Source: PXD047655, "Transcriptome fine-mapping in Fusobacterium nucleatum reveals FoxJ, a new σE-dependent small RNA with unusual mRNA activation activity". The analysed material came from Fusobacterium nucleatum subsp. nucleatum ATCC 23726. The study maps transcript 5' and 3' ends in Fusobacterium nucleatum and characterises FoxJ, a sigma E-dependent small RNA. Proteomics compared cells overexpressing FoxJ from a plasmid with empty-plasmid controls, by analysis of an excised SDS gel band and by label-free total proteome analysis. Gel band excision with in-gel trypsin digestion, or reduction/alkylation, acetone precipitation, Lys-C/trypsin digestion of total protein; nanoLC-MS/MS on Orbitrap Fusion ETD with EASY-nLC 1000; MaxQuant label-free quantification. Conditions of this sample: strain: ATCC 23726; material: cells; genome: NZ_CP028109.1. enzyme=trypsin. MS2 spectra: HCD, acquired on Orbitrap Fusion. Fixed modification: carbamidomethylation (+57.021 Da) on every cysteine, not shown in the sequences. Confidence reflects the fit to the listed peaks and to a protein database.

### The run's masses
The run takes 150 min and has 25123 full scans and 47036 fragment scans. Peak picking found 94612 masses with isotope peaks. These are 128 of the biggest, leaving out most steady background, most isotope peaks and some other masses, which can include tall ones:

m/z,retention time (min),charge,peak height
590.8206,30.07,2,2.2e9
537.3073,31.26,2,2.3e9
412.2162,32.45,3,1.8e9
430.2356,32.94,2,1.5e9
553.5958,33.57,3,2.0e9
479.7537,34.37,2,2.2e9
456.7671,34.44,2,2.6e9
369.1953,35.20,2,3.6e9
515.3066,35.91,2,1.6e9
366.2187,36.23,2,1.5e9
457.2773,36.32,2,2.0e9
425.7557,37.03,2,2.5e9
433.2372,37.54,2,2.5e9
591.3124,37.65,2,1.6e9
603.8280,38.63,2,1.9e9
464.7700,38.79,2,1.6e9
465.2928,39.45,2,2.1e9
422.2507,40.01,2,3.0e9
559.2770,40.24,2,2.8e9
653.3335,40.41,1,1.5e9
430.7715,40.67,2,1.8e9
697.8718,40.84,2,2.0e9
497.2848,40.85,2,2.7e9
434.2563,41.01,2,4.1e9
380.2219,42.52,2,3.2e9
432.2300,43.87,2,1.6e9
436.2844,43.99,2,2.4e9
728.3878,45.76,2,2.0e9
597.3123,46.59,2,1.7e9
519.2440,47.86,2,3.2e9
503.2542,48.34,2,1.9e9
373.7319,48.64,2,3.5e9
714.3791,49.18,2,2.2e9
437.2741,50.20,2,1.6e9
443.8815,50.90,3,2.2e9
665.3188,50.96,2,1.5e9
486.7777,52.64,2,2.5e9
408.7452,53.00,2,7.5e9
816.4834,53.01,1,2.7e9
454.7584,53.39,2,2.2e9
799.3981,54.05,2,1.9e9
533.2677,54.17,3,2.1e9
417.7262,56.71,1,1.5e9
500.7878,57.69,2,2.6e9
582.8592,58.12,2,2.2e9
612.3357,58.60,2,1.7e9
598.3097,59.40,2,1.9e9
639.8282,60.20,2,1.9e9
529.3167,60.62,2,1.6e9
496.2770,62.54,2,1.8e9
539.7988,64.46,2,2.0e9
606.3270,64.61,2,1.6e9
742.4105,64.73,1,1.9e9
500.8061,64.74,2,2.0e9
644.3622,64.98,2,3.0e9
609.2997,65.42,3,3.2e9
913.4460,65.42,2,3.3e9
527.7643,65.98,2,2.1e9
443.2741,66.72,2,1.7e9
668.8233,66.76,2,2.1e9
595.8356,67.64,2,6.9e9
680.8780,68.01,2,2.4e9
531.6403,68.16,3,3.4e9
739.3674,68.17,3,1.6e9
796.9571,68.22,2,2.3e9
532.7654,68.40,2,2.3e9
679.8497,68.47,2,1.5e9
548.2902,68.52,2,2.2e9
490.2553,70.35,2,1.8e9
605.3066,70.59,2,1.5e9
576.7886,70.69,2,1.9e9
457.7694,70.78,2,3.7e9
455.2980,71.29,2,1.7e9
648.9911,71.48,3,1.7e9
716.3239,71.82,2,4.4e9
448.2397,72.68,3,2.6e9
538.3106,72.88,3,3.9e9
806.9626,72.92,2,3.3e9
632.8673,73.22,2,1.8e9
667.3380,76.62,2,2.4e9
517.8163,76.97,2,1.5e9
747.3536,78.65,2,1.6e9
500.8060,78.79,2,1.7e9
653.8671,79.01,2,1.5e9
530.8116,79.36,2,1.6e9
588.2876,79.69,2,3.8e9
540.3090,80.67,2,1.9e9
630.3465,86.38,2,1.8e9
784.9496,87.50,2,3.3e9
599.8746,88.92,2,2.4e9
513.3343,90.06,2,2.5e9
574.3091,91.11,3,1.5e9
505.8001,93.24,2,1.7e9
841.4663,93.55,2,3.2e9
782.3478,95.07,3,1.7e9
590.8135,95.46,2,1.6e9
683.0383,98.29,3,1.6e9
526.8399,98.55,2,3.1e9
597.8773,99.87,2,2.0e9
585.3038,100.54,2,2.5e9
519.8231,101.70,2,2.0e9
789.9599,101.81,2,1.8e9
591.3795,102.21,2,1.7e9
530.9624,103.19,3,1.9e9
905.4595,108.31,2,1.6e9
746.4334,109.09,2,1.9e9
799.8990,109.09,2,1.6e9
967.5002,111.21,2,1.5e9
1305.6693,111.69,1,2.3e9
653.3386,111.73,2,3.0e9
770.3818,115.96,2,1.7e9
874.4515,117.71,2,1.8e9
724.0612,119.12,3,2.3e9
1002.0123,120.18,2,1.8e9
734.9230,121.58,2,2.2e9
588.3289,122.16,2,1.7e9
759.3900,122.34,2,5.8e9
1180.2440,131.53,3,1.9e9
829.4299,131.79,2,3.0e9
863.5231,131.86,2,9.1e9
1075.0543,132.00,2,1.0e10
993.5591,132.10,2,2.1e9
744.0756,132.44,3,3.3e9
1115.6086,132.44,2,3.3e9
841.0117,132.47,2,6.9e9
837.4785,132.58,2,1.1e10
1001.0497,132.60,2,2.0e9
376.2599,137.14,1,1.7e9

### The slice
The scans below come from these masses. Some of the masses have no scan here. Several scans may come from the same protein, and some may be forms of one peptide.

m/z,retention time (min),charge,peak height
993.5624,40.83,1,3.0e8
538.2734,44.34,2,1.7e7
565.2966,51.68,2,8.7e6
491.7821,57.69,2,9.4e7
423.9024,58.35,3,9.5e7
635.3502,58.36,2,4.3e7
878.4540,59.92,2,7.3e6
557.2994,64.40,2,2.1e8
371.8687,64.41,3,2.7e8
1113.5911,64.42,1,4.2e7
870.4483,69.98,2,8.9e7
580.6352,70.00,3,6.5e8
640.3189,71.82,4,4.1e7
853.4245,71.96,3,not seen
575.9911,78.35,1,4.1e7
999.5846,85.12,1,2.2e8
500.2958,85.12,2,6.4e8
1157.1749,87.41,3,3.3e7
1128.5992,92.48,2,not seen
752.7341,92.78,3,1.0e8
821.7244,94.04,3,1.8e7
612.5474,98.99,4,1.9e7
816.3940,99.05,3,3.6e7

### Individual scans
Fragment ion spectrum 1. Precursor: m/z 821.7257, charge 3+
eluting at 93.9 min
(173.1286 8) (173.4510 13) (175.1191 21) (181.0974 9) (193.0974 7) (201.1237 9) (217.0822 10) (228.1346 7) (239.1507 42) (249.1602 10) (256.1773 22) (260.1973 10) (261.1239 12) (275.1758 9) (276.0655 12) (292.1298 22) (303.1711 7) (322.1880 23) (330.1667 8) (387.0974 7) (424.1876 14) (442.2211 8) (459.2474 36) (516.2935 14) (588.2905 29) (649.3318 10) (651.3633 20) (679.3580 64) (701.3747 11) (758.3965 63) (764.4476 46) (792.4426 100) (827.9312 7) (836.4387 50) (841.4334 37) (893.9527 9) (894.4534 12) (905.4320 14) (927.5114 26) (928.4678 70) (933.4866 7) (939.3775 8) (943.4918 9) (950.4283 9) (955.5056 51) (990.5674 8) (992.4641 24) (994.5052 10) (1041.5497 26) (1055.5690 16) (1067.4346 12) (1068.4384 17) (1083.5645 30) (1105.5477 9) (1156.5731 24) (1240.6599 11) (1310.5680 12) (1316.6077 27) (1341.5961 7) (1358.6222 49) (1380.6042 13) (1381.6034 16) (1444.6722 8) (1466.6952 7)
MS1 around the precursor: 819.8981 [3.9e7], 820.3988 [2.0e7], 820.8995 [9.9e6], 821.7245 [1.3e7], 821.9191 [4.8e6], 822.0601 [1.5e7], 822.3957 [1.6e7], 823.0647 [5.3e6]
Putative peptide: VRPYYIYQCDLSM[Oxidation]GLEHFR
Confidence: 0.99
Other contenders: none close
Protein: L-lysine 2,3-aminomutase (kamA, Q8RHX4)
Ions assigned: int(LS-CO) (173.1286), y1 (175.1191), int(LS) (201.1237), b2-NH3 (239.1507), b2 (256.1773), int(PY) (261.1239), int(CD) (276.0655), int(YQ) (292.1298), y2 (322.1880), int(PYY) (424.1876), y3-NH3 (442.2211), y3 (459.2474), b4 (516.2935), y4 (588.2905), a5 (651.3633), b5 (679.3580), y5 (701.3747), y6 (758.3965), a6 (764.4476), b6 (792.4426), y7-CH4SO (841.4334), y7 (905.4320), a7 (927.5114), y8-CH4SO (928.4678), b7 (955.5056), y8 (992.4641), y9-CH4SO (1041.5497), a8 (1055.5690), b8 (1083.5645), y9 (1105.5477), y10-CH4SO (1156.5731), y11-CH4SO (1316.6077), b10-NH3 (1341.5961), b10 (1358.6222), y11 (1380.6042), y11 isotope (1381.6034), y12-CH4SO (1444.6722)

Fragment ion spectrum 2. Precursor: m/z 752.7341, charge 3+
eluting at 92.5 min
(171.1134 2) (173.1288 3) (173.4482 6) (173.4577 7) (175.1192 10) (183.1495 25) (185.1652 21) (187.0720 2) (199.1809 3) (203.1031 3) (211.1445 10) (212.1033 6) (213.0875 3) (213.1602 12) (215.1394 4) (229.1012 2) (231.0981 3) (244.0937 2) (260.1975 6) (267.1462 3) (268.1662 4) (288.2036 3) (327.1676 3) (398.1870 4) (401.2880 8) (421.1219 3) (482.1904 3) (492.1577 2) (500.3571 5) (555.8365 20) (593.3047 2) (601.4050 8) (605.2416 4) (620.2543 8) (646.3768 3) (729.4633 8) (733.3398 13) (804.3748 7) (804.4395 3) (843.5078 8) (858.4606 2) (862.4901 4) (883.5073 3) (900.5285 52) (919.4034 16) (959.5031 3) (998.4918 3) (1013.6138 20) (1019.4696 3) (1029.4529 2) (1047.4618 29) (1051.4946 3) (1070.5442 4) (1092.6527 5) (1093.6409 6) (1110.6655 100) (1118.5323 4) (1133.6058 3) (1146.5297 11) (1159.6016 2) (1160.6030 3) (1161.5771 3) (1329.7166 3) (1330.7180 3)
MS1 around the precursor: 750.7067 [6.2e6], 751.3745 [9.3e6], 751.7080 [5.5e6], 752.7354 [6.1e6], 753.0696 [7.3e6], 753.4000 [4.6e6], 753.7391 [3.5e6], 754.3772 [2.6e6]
Putative peptide: KACEMLADAGVPLGNQTVLLR
Confidence: 0.99
Other contenders: none close
Protein: L-lysine 2,3-aminomutase (kamA, Q8RHX4)
Ions assigned: int(LG) (171.1134), y1 (175.1192), int(PL-CO) (183.1495), int(VL-CO) (185.1652), int(AD) (187.0720), int(PL) (211.1445), int(VL) (213.1602), int(DAG) (244.0937), int(PLG) (268.1662), y2 (288.2036), y3 (401.2880), int(CEM) (421.1219), int(ACEM) (492.1577), y4 (500.3571), y10^2+ (555.8365), y5 (601.4050), b5 (620.2543), y6 (729.4633), b6 (733.3398), b7 (804.3748), y7 (843.5078), y8-NH3 (883.5073), y8 (900.5285), b8 (919.4034), y9 (1013.6138), a10 (1019.4696), b10-H2O (1029.4529), b10 (1047.4618), y10-H2O (1092.6527), y10-NH3 (1093.6409), y10 (1110.6655), a11 (1118.5323), b11 (1146.5297)

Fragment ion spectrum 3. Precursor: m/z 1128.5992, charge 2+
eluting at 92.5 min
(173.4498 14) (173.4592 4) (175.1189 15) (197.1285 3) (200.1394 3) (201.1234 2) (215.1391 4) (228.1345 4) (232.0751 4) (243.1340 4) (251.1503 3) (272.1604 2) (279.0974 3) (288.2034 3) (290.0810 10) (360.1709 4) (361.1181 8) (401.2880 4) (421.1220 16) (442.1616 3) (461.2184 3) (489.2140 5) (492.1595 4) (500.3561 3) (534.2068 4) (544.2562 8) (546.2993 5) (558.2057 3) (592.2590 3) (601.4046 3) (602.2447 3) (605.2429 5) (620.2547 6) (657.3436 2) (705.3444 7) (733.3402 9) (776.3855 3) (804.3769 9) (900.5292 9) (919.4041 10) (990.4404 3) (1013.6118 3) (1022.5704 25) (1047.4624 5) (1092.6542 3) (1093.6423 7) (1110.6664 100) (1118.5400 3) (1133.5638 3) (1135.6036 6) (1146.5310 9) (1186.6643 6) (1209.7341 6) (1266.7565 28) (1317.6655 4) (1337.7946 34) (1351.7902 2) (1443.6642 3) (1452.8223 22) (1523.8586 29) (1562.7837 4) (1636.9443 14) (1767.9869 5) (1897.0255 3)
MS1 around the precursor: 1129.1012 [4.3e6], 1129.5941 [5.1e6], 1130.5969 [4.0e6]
Same neutral mass as scan 2, in a different charge state and at about the same time. Recurring here: that scan's y1, y2, y3, y4, y5, y8, y9 and y10.
Putative peptide: KACEMLADAGVPLGNQTVLLR
Confidence: 0.99
Other contenders: none close
Protein: L-lysine 2,3-aminomutase (kamA, Q8RHX4)
Ions assigned: y1 (175.1189), int(VP) (197.1285), b2 (200.1394), int(TV) (201.1234), int(AGV) (228.1345), int(AC) (232.0751), y2 (288.2034), int(CE) (290.0810), b3 (360.1709), int(ACE) (361.1181), y3 (401.2880), int(CEM) (421.1220), a4 (461.2184), b4 (489.2140), int(ACEM) (492.1595), y4 (500.3561), int(CEML) (534.2068), a5 (592.2590), y5 (601.4046), b5-H2O (602.2447), b5 (620.2547), a6 (705.3444), b6 (733.3402), a7 (776.3855), b7 (804.3769), y8 (900.5292), b8 (919.4041), b9 (990.4404), y9 (1013.6118), b10 (1047.4624), y10-H2O (1092.6542), y10-NH3 (1093.6423), y10 (1110.6664), a11 (1118.5400), b11 (1146.5310), y11 (1209.7341), y12 (1266.7565), y13 (1337.7946), y14 (1452.8223), y15 (1523.8586), y16 (1636.9443), y17 (1767.9869), y18 (1897.0255)

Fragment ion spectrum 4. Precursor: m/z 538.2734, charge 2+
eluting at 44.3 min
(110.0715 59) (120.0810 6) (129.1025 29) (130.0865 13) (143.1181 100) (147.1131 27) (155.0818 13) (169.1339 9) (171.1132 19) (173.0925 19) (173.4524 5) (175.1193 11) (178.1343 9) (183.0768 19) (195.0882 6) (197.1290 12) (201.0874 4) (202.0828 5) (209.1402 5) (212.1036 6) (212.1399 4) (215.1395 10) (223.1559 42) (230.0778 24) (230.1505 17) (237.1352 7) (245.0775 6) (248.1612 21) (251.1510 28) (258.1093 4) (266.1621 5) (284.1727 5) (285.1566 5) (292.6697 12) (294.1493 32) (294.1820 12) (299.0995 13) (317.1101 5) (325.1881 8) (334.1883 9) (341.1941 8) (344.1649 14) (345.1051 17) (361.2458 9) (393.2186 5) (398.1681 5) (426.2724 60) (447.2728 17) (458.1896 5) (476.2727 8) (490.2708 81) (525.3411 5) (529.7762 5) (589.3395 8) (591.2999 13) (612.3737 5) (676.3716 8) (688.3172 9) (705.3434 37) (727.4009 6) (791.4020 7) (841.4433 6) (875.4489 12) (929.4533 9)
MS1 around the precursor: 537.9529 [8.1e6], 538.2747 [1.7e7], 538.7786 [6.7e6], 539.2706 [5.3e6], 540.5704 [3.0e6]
Putative peptide: GINDSVPVM[Oxidation]K
Confidence: 0.90
Other contenders: none close
Protein: L-lysine 2,3-aminomutase (kamA, Q8RHX4)
Ions assigned: y1-H2O (129.1025), y1-NH3 (130.0865), a2 (143.1181), y1 (147.1131), b2 (171.1132), y2-CH4SO (230.1505), b3 (285.1566), y2 (294.1493), int(NDS-H2O) (299.0995), int(NDS) (317.1101), int(PVM[Oxidation]) (344.1649), y3 (393.2186), y4-CH4SO (426.2724), y4 (490.2708), y5-CH4SO (525.3411), y5 (589.3395), y6-CH4SO (612.3737), y6 (676.3716), y7-CH4SO (727.4009), y7 (791.4020), y8-CH4SO (841.4433)

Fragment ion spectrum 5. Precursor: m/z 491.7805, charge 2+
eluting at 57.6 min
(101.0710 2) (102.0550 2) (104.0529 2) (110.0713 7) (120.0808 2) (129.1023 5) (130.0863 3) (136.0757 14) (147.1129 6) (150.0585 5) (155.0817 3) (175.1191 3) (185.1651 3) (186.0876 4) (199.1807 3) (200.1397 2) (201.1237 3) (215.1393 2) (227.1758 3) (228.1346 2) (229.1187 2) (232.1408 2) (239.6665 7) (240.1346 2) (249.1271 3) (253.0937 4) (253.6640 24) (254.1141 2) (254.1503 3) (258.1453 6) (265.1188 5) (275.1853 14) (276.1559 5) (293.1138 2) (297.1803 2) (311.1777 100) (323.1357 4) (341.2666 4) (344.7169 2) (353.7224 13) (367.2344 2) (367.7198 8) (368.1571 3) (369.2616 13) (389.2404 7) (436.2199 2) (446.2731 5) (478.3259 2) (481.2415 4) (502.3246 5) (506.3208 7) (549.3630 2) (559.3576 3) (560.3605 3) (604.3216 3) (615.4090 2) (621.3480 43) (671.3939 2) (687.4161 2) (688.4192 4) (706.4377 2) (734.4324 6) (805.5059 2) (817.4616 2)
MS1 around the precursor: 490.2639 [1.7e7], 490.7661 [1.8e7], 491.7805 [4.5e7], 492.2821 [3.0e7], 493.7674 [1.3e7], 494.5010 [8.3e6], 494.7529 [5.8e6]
Putative peptide: RLVHDLVM
Confidence: 0.95
Other contenders: none close
Protein: L-lysine 2,3-aminomutase (kamA, Q8RHX4)
Ions assigned: imm M (104.0529), imm H (110.0713), y1 (150.0585), int(DL-CO) (201.1237), int(DL) (229.1187), y2 (249.1271), int(HD) (253.0937), b4^2+ (253.6640), b5^2+ (311.1777), a3 (341.2666), b6^2+ (367.7198), b3 (369.2616), a4 (478.3259), b4 (506.3208), b5-NH3 (604.3216), b5 (621.3480), a6 (706.4377), b6 (734.4324)

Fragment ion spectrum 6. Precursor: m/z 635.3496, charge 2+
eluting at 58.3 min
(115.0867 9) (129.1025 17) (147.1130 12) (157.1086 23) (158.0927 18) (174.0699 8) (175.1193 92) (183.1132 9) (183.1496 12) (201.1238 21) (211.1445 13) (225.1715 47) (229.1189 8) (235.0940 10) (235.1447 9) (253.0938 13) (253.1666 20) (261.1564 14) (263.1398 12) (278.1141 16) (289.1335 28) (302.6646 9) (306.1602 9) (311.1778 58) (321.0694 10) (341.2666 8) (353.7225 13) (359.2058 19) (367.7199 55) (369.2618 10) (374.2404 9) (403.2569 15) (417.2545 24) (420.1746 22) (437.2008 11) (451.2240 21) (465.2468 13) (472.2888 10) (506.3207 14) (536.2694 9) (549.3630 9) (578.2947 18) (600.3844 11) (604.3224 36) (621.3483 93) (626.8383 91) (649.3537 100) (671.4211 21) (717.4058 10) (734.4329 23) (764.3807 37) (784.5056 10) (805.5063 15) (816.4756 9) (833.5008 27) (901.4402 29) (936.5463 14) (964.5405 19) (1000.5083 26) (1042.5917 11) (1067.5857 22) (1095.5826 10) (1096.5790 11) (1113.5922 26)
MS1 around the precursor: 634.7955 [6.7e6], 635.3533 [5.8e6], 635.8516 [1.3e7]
Against scan 5, this peptide measures about 287.14 Da heavier. The peaks in common include that scan's b3, b4, b5, b5^2+, b6 and b6^2+. Shifted by that mass: that scan's y1 to 437.2008 (y3 here), y2 to 536.2694 (y4 here).
Putative peptide: RLVHDLVMMR
Confidence: 0.99
Other contenders: none close
Protein: L-lysine 2,3-aminomutase (kamA, Q8RHX4)
Ions assigned: y1-H2O (157.1086), y1-NH3 (158.0927), y1 (175.1193), int(DL-CO) (201.1238), int(DL) (229.1189), int(HD) (253.0938), b2-NH3 (253.1666), y2-NH3 (289.1335), b5-NH3^2+ (302.6646), y2 (306.1602), b5^2+ (311.1778), a3 (341.2666), b6-NH3^2+ (359.2058), b6^2+ (367.7199), b3 (369.2618), b7^2+ (417.2545), y3-NH3 (420.1746), y3 (437.2008), y7^2+ (451.2240), int(LVHD) (465.2468), b4 (506.3207), y4 (536.2694), b5-NH3 (604.3224), b5 (621.3483), precursor-NH3^2+ (626.8383), y5 (649.3537), b6-NH3 (717.4058), b6 (734.4329), y6 (764.3807), a7 (805.5063), b7-NH3 (816.4756), b7 (833.5008), y7 (901.4402), a8 (936.5463), b8 (964.5405), y8 (1000.5083), a9 (1067.5857), b9 (1095.5826), b9 isotope (1096.5790), y9 (1113.5922)

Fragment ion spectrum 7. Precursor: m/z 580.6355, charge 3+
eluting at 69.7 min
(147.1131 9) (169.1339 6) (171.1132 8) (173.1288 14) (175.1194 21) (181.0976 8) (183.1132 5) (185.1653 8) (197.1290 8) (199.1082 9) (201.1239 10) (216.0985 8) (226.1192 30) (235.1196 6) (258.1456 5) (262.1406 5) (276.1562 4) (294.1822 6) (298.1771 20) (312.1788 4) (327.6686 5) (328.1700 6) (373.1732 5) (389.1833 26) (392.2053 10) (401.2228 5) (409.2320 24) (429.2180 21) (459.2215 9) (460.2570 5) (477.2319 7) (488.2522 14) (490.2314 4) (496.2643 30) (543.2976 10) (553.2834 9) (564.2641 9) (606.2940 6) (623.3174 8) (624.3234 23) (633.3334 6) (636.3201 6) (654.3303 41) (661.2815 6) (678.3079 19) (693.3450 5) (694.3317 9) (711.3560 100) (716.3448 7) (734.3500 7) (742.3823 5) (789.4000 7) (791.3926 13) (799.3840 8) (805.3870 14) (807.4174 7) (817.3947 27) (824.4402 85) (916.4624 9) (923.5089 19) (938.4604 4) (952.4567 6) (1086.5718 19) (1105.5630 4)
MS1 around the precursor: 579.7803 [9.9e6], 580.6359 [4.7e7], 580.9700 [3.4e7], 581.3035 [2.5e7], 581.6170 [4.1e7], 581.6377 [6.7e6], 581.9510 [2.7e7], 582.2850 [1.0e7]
Putative peptide: TPVMPQYVISQSPHR
Confidence: 0.98
Other contenders: none close
Protein: L-lysine 2,3-aminomutase (kamA, Q8RHX4)
Ions assigned: int(PV-CO) (169.1339), a2 (171.1132), int(IS-CO) (173.1288), y1 (175.1194), b2-H2O (181.0976), int(IS-H2O) (183.1132), int(PV) (197.1290), b2 (199.1082), int(IS) (201.1239), int(SQ) (216.0985), int(PQ) (226.1192), int(PH) (235.1196), b3 (298.1771), y2 (312.1788), int(PVM) (328.1700), int(PQY) (389.1833), y3-NH3 (392.2053), a4 (401.2228), y3 (409.2320), b4 (429.2180), int(PQYV) (488.2522), y4 (496.2643), int(PVMPQ) (553.2834), y5 (624.3234), b6-H2O (636.3201), b6 (654.3303), y6-H2O (693.3450), y6-NH3 (694.3317), y6 (711.3560), int(PVMPQY) (716.3448), a7 (789.4000), b7-H2O (799.3840), y7-NH3 (807.4174), b7 (817.3947), y7 (824.4402), b8 (916.4624), y8 (923.5089), y9 (1086.5718)
Probably co-isolated: KSQDFQAFLNSSQDK, 3+, precursor 581.62. Ions: y1 (147.1131), y2 (262.1406), b4 (459.2215), y4 (477.2319), y5 (564.2641), b5 (606.2940), y6 (678.3079), b6 (734.3500), y7 (791.3926), b7 (805.3870), y8 (938.4604), b8 (952.4567)

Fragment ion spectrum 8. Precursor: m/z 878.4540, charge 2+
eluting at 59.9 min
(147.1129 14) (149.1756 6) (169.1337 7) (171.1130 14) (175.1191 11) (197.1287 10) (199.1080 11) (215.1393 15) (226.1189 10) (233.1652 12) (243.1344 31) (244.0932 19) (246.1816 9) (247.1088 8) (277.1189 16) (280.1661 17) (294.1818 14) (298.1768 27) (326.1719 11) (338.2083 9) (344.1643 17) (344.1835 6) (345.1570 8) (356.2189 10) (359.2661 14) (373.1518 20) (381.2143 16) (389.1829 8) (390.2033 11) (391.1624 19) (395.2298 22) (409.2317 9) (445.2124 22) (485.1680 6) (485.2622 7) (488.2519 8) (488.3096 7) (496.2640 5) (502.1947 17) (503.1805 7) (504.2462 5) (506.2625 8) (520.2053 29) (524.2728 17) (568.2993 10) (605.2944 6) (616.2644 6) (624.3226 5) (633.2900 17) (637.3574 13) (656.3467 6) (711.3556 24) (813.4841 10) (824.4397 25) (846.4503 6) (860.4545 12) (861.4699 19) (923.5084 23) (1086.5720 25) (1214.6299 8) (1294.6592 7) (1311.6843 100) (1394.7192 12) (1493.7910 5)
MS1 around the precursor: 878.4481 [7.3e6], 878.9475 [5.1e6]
Compared with scan 7, the neutral mass is about 16.01 Da heavier. Recurring here: that scan's y1, y3, y4, y5, y6, y7, y8 and y9.
Putative peptide: TPVM[Oxidation]PQYVISQSPHR
Confidence: 0.90
Other contenders: none close
Protein: L-lysine 2,3-aminomutase (kamA, Q8RHX4)
Ions assigned: a2 (171.1130), y1 (175.1191), b2 (199.1080), b3-H2O (280.1661), b3 (298.1768), int(PVM[Oxidation]) (344.1643), int(M[Oxidation]PQ) (373.1518), b4-CH4SO (381.2143), int(PQY) (389.1829), y3 (409.2317), b4 (445.2124), int(PQYV) (488.2519), y4 (496.2640), y5 (624.3226), y11^2+ (656.3467), y6 (711.3556), y7 (824.4397), precursor-CH4SO^2+ (846.4503), y8 (923.5084), y9 (1086.5720), y10 (1214.6299), y11-NH3 (1294.6592), y11 (1311.6843), y12-CH4SO (1394.7192), y13-CH4SO (1493.7910)

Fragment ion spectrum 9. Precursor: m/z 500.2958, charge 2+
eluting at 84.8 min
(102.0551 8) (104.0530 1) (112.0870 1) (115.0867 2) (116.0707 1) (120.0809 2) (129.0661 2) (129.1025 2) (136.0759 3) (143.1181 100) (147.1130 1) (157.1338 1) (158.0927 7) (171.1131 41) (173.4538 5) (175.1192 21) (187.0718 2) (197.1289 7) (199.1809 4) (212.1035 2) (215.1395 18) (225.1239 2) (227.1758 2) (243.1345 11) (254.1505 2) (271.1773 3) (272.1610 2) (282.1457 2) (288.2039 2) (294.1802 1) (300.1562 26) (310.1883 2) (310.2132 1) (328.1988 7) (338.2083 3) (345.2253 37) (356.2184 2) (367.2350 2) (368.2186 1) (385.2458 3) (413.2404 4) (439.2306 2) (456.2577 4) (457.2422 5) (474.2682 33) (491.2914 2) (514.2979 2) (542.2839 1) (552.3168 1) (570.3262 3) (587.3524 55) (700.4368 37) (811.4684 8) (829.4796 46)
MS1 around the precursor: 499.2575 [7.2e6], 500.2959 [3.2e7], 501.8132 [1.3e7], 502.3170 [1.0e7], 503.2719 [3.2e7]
Putative peptide: GIEIIEGLR
Confidence: 0.99
Other contenders: none close
Protein: L-lysine 2,3-aminomutase (kamA, Q8RHX4)
Ions assigned: imm E (102.0551), imm R-NH3 (112.0870), a2 (143.1181), y1-NH3 (158.0927), b2 (171.1131), y1 (175.1192), int(EG) (187.0718), int(II-CO) (199.1809), int(IE-CO) (215.1395), int(IE-H2O) (225.1239), int(II) (227.1758), int(IE) (243.1345), y2-NH3 (271.1773), a3 (272.1610), b3-H2O (282.1457), y2 (288.2039), y5^2+ (294.1802), b3 (300.1562), y3-NH3 (328.1988), int(IEI-H2O) (338.2083), y3 (345.2253), int(IEI) (356.2184), a4 (385.2458), b4 (413.2404), y4-H2O (456.2577), y4-NH3 (457.2422), y4 (474.2682), precursor-H2O^2+ (491.2914), y5-NH3 (570.3262), y5 (587.3524), y6 (700.4368), y7-H2O (811.4684), y7 (829.4796)

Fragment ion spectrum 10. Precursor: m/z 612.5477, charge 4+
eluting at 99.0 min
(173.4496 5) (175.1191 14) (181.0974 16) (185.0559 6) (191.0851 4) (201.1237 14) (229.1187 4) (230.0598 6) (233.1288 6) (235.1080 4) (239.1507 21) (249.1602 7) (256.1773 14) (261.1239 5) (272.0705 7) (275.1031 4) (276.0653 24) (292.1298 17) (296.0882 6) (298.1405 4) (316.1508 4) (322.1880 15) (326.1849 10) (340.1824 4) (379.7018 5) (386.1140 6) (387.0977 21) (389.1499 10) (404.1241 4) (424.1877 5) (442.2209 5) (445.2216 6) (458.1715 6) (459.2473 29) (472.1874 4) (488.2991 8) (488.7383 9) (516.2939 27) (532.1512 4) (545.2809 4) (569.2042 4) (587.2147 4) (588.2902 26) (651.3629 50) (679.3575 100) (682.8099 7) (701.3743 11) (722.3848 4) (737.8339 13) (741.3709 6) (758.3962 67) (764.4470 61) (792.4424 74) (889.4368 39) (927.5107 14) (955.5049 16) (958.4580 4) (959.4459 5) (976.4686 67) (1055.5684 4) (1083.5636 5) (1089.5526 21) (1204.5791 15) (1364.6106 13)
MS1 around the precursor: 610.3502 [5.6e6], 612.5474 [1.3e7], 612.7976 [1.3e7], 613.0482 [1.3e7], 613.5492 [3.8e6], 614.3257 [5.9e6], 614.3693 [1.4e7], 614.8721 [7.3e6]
Compared with scan 1, the neutral mass is about 15.99 Da lighter. Shared peaks include that scan's b7, b8, y1, y2, y3, y4, y5 and y6. Moved by the same mass: that scan's y7 to 889.4368, y8 to 976.4686, y9 to 1089.5526, y11 to 1364.6106.
Putative peptide: VRPYYIYQCDLSMGLEHFR
Confidence: 0.99
Other contenders: none close
Protein: L-lysine 2,3-aminomutase (kamA, Q8RHX4)
Ions assigned: y1 (175.1191), int(LS) (201.1237), int(DL) (229.1187), int(PY-CO) (233.1288), b2-NH3 (239.1507), b2 (256.1773), int(PY) (261.1239), int(CD) (276.0653), int(YQ) (292.1298), int(DLS-H2O) (298.1405), int(DLS) (316.1508), y2 (322.1880), b5^2+ (340.1824), y6^2+ (379.7018), int(CDL) (389.1499), int(QCD) (404.1241), int(PYY) (424.1877), y3-NH3 (442.2209), y7^2+ (445.2216), y3 (459.2473), a4 (488.2991), y8^2+ (488.7383), b4 (516.2939), y9^2+ (545.2809), y4 (588.2902), a5 (651.3629), b5 (679.3575), y11^2+ (682.8099), y5 (701.3743), y12-H2O^2+ (737.8339), y6-NH3 (741.3709), y6 (758.3962), a6 (764.4470), b6 (792.4424), y7 (889.4368), a7 (927.5107), b7 (955.5049), y8-H2O (958.4580), y8-NH3 (959.4459), y8 (976.4686), a8 (1055.5684), b8 (1083.5636), y9 (1089.5526), y10 (1204.5791), y11 (1364.6106)

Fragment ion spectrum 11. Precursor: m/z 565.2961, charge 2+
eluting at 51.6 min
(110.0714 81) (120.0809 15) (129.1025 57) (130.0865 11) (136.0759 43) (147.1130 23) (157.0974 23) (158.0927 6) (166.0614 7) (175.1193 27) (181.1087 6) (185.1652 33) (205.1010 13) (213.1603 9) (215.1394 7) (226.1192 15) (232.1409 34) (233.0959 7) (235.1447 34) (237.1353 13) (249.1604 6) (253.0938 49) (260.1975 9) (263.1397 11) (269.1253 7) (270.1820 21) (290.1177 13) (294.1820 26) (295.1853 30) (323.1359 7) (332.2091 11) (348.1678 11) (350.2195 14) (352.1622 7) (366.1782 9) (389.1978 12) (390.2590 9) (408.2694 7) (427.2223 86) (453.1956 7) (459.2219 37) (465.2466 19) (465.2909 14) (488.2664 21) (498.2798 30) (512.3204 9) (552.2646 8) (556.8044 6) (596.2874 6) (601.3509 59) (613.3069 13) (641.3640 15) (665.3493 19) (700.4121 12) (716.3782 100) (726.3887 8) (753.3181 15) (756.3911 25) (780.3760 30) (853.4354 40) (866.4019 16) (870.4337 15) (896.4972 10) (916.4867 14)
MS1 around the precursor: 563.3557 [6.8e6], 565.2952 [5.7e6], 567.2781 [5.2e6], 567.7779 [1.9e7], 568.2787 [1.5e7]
Putative peptide: LVHDLVM[Oxidation]MR
Confidence: 0.50
Other contenders: LVHDLVMM[Oxidation]R (prob. 0.45)
Same sequence; the site is what is uncertain.
Protein: L-lysine 2,3-aminomutase (kamA, Q8RHX4)
Ions assigned under the best match: imm H (110.0714), y1-NH3 (158.0927), y1 (175.1193), a2 (185.1652), b2 (213.1603), b3-H2O (332.2091), b3 (350.2195), int(VHD) (352.1622), int(HDL) (366.1782), y3-CH4SO (389.1978), y7-CH4SO^2+ (427.2223), y3 (453.1956), y7^2+ (459.2219), b4 (465.2466), y4-CH4SO (488.2664), y4 (552.2646), y5-CH4SO (601.3509), y5 (665.3493), y6-CH4SO (716.3782), y6 (780.3760), y7-CH4SO (853.4354)

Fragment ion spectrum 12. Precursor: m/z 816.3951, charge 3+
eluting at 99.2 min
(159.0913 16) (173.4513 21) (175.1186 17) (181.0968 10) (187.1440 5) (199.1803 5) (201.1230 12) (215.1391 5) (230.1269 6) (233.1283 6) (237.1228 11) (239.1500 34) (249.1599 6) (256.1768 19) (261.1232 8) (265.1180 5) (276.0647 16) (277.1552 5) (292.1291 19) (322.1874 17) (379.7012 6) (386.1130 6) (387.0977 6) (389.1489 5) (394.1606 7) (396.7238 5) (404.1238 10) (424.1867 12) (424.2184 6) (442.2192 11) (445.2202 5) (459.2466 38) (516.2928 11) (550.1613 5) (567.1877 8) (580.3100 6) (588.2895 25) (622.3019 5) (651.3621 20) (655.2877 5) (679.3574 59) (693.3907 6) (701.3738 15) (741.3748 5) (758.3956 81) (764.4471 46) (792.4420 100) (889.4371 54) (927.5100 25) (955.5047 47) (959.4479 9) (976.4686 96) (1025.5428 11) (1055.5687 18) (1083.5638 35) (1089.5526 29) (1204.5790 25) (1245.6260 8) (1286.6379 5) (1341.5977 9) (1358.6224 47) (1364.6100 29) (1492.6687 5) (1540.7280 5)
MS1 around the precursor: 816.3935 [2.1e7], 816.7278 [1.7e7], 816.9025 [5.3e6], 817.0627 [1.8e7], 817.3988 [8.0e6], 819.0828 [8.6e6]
Same neutral mass as scan 10, at another charge and at about the same time. Shared peaks include scan 10's y6, y6^2+, y7, y7^2+, y8, y9, y10 and y11.
Putative peptide: VRPYYIYQCDLSMGLEHFR
Confidence: 0.99
Other contenders: none close
Protein: L-lysine 2,3-aminomutase (kamA, Q8RHX4)
Ions assigned: y1 (175.1186), int(LS) (201.1230), y3^2+ (230.1269), int(PY-CO) (233.1283), b2-NH3 (239.1500), int(YI-CO) (249.1599), b2 (256.1768), int(PY) (261.1232), int(CD) (276.0647), int(YI) (277.1552), int(YQ) (292.1291), y2 (322.1874), y6^2+ (379.7012), int(CDL) (389.1489), b6^2+ (396.7238), int(QCD) (404.1238), int(PYY) (424.1867), y3-NH3 (442.2192), y7^2+ (445.2202), y3 (459.2466), b4 (516.2928), int(YQCD) (567.1877), y4 (588.2895), b9^2+ (622.3019), a5 (651.3621), b5 (679.3574), y5 (701.3738), y6-NH3 (741.3748), y6 (758.3956), a6 (764.4471), b6 (792.4420), y7 (889.4371), a7 (927.5100), b7 (955.5047), y8-NH3 (959.4479), y8 (976.4686), a8 (1055.5687), b8 (1083.5638), y9 (1089.5526), y10 (1204.5790), b10-NH3 (1341.5977), b10 (1358.6224), y11 (1364.6100), y12 (1492.6687), b12-H2O (1540.7280)

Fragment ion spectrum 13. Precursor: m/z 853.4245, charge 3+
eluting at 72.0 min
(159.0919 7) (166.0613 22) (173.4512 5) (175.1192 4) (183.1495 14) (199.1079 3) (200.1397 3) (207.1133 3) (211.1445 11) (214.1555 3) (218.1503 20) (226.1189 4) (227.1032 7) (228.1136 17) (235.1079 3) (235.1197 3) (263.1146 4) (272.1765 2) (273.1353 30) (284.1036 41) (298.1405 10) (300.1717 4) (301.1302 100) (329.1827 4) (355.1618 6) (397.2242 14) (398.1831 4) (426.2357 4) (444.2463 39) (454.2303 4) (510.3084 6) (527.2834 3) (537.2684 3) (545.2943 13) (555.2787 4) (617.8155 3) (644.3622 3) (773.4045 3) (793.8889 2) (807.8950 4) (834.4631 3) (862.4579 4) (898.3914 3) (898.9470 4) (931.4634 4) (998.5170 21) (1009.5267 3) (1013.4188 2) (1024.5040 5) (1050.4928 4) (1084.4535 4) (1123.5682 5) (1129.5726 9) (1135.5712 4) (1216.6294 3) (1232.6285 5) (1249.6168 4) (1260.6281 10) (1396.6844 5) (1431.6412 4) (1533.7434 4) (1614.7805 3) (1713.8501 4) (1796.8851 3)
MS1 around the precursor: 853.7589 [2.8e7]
Putative peptide: YHPIWLNTHFNHPQEVTPEAK
Confidence: 0.99
Other contenders: none close
Protein: L-lysine 2,3-aminomutase (kamA, Q8RHX4)
Ions assigned: imm W (159.0919), int(PI-CO) (183.1495), int(TP) (199.1079), y2-H2O (200.1397), int(PI) (211.1445), y2 (218.1503), int(PQ) (226.1189), int(PE) (227.1032), int(HP) (235.1197), int(IW-CO) (272.1765), a2 (273.1353), int(PEA) (298.1405), int(IW) (300.1717), b2 (301.1302), y3-H2O (329.1827), int(PQE) (355.1618), int(PIW) (397.2242), b3 (398.1831), y4-H2O (426.2357), y4 (444.2463), b7-NH3^2+ (454.2303), int(PIWL) (510.3084), y5-H2O (527.2834), y5 (545.2943), int(PQEVT) (555.2787), y6 (644.3622), y7 (773.4045), y16^2+ (931.4634), y9 (998.5170), y17^2+ (1024.5040), y19^2+ (1129.5726), y10 (1135.5712), y11 (1249.6168), y12 (1396.6844), y13 (1533.7434)

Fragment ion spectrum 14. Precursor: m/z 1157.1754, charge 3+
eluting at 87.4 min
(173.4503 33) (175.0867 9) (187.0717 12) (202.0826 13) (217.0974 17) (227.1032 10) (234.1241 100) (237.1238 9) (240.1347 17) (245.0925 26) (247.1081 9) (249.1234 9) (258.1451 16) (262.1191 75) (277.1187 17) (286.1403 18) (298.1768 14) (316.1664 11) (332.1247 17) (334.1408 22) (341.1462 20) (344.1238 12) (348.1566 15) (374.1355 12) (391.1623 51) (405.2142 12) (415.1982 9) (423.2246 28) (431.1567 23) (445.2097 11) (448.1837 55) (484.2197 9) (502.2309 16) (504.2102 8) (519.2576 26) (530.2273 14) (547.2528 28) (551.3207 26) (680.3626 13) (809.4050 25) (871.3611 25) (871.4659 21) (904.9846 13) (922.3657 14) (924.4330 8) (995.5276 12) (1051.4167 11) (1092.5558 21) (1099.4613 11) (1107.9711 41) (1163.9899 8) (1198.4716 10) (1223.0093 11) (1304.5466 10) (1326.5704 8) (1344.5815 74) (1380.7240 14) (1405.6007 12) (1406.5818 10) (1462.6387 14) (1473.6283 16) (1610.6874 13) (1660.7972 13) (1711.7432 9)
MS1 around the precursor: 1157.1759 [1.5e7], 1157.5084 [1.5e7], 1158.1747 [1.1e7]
Putative peptide: NFEGVITTYTEPENYTHEPCYDEEKFEK
Confidence: 0.99
Other contenders: none close
Protein: L-lysine 2,3-aminomutase (kamA, Q8RHX4)
Ions assigned: int(EG) (187.0717), int(EP) (227.1032), a2 (234.1241), b2-NH3 (245.0925), int(FE-CO) (249.1234), y2-H2O (258.1451), b2 (262.1191), int(FE) (277.1187), int(EGV) (286.1403), int(FEG) (334.1408), int(PEN) (341.1462), b3-NH3 (374.1355), b3 (391.1623), y3-H2O (405.2142), y3 (423.2246), b4-NH3 (431.1567), b4 (448.1837), int(PENY) (504.2102), a5 (519.2576), b5-NH3 (530.2273), b5 (547.2528), y4 (551.3207), y5 (680.3626), y6 (809.4050), y7 (924.4330), y17-NH3^2+ (1099.4613), y17^2+ (1107.9711), y18-NH3^2+ (1163.9899), y19^2+ (1223.0093), y20^2+ (1304.5466), y10-H2O (1326.5704), y10 (1344.5815), y22^2+ (1405.6007), y11 (1473.6283), y12 (1610.6874), y13 (1711.7432)

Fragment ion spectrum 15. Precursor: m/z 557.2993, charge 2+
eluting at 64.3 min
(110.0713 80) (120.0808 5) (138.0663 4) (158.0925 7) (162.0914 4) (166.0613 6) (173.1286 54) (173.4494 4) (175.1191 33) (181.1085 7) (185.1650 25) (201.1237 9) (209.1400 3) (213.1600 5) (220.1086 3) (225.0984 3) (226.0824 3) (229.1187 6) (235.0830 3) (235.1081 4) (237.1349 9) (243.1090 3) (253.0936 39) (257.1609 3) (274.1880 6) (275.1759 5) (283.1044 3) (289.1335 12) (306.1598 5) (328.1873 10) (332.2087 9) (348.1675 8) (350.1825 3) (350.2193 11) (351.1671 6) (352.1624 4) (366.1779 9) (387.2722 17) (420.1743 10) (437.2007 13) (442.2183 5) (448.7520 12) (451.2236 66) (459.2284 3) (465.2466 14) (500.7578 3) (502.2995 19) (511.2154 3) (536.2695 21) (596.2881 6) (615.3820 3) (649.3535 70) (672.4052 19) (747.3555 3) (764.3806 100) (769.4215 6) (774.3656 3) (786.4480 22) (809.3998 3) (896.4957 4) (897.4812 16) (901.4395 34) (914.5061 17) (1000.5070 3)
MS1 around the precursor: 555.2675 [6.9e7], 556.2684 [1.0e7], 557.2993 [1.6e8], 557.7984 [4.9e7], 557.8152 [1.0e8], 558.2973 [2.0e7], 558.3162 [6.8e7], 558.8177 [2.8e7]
Compared with scan 6, the neutral mass is about 156.10 Da lighter. Shared peaks include that scan's y2, y3, y4, y5, y6, y7, y7^2+ and y8. Shifted by that mass: scan 6's b3 to 213.1600 (b2 here), b4 to 350.2193 (b3 here), b5 to 465.2466 (b4 here).
Putative peptide: LVHDLVMMR
Confidence: 0.99
Other contenders: none close
Protein: L-lysine 2,3-aminomutase (kamA, Q8RHX4)
Ions assigned: imm H (110.0713), y1-NH3 (158.0925), y1 (175.1191), a2 (185.1650), int(VH-CO) (209.1400), b2 (213.1600), int(HD-CO) (225.0984), int(DL) (229.1187), int(VH) (237.1349), int(HD) (253.0936), y2-NH3 (289.1335), y2 (306.1598), int(DLV) (328.1873), b3-H2O (332.2087), b3 (350.2193), int(VHD) (352.1624), int(HDL) (366.1779), y3-NH3 (420.1743), y3 (437.2007), y7-H2O^2+ (442.2183), y7^2+ (451.2236), int(DLVM) (459.2284), b4 (465.2466), y8^2+ (500.7578), y4 (536.2695), y5 (649.3535), y6-NH3 (747.3555), y6 (764.3806), y7 (901.4395), y8 (1000.5070)
Probably co-isolated: SIQNGIDIVR, 2+, precursor 557.81. Ions: b2 (201.1237), y2 (274.1880), y3 (387.2722), y4 (502.2995), y5 (615.3820), y6 (672.4052), y7 (786.4480), y8 (914.5061)

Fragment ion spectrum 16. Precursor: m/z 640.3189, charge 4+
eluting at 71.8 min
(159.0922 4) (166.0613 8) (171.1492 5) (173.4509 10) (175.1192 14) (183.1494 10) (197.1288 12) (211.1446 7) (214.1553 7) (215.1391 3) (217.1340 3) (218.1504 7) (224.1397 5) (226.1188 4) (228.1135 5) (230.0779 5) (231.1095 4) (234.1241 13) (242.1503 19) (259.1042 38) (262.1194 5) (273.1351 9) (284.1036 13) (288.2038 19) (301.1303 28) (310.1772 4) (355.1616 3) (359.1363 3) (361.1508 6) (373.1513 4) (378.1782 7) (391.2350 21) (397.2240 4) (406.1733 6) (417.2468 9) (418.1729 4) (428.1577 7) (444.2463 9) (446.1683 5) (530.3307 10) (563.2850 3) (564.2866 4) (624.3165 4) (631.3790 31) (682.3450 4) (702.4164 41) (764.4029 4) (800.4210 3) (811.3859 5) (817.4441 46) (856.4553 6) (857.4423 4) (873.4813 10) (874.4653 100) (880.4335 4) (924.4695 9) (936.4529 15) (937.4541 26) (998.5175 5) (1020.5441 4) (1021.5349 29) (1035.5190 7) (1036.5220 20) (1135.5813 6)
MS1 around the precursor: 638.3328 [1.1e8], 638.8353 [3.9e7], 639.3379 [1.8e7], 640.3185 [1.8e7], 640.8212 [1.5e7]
The same neutral mass as scan 13, at another charge and at about the same time. Recurring here: that scan's b2, y2, y4, y9 and y10.
Putative peptide: YHPIWLNTHFNHPQEVTPEAK
Confidence: 0.90
Other contenders: none close
Protein: L-lysine 2,3-aminomutase (kamA, Q8RHX4)
Ions assigned: imm W (159.0922), y2 (218.1504), a2 (273.1351), b2 (301.1303), y4 (444.2463), b7 (924.4695), y9 (998.5175), y10 (1135.5813)

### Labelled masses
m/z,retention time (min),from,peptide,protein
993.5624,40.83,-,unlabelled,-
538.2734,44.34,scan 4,GINDSVPVM[Oxidation]K,kamA
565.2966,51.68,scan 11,LVHDLVM[Oxidation]MR (site uncertain),kamA
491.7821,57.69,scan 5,RLVHDLVM,kamA
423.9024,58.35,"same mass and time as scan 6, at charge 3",RLVHDLVMMR,kamA
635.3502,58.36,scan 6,RLVHDLVMMR,kamA
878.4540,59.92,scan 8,TPVM[Oxidation]PQYVISQSPHR,kamA
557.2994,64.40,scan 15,LVHDLVMMR,kamA
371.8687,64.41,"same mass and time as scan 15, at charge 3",LVHDLVMMR,kamA
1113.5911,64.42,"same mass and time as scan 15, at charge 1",LVHDLVMMR,kamA
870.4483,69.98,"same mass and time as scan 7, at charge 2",TPVMPQYVISQSPHR,kamA
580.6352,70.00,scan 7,TPVMPQYVISQSPHR,kamA
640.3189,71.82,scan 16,YHPIWLNTHFNHPQEVTPEAK,kamA
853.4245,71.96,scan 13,YHPIWLNTHFNHPQEVTPEAK,kamA
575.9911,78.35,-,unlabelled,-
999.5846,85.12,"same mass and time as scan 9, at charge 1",GIEIIEGLR,kamA
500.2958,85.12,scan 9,GIEIIEGLR,kamA
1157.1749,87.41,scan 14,NFEGVITTYTEPENYTHEPCYDEEKFEK,kamA
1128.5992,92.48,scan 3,KACEMLADAGVPLGNQTVLLR,kamA
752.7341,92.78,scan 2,KACEMLADAGVPLGNQTVLLR,kamA
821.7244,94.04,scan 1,VRPYYIYQCDLSM[Oxidation]GLEHFR,kamA
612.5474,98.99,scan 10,VRPYYIYQCDLSMGLEHFR,kamA
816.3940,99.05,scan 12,VRPYYIYQCDLSMGLEHFR,kamA

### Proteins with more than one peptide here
- Scans 1, 2, 3, 4, 5, 6, 7, 8, 9, 10, 11, 12, 13, 14, 15 and 16: 10 peptides of L-lysine 2,3-aminomutase (kamA, Q8RHX4). These scans cover residues 224-304, 310-318, 340-354 and 359-386 of its 425 residues.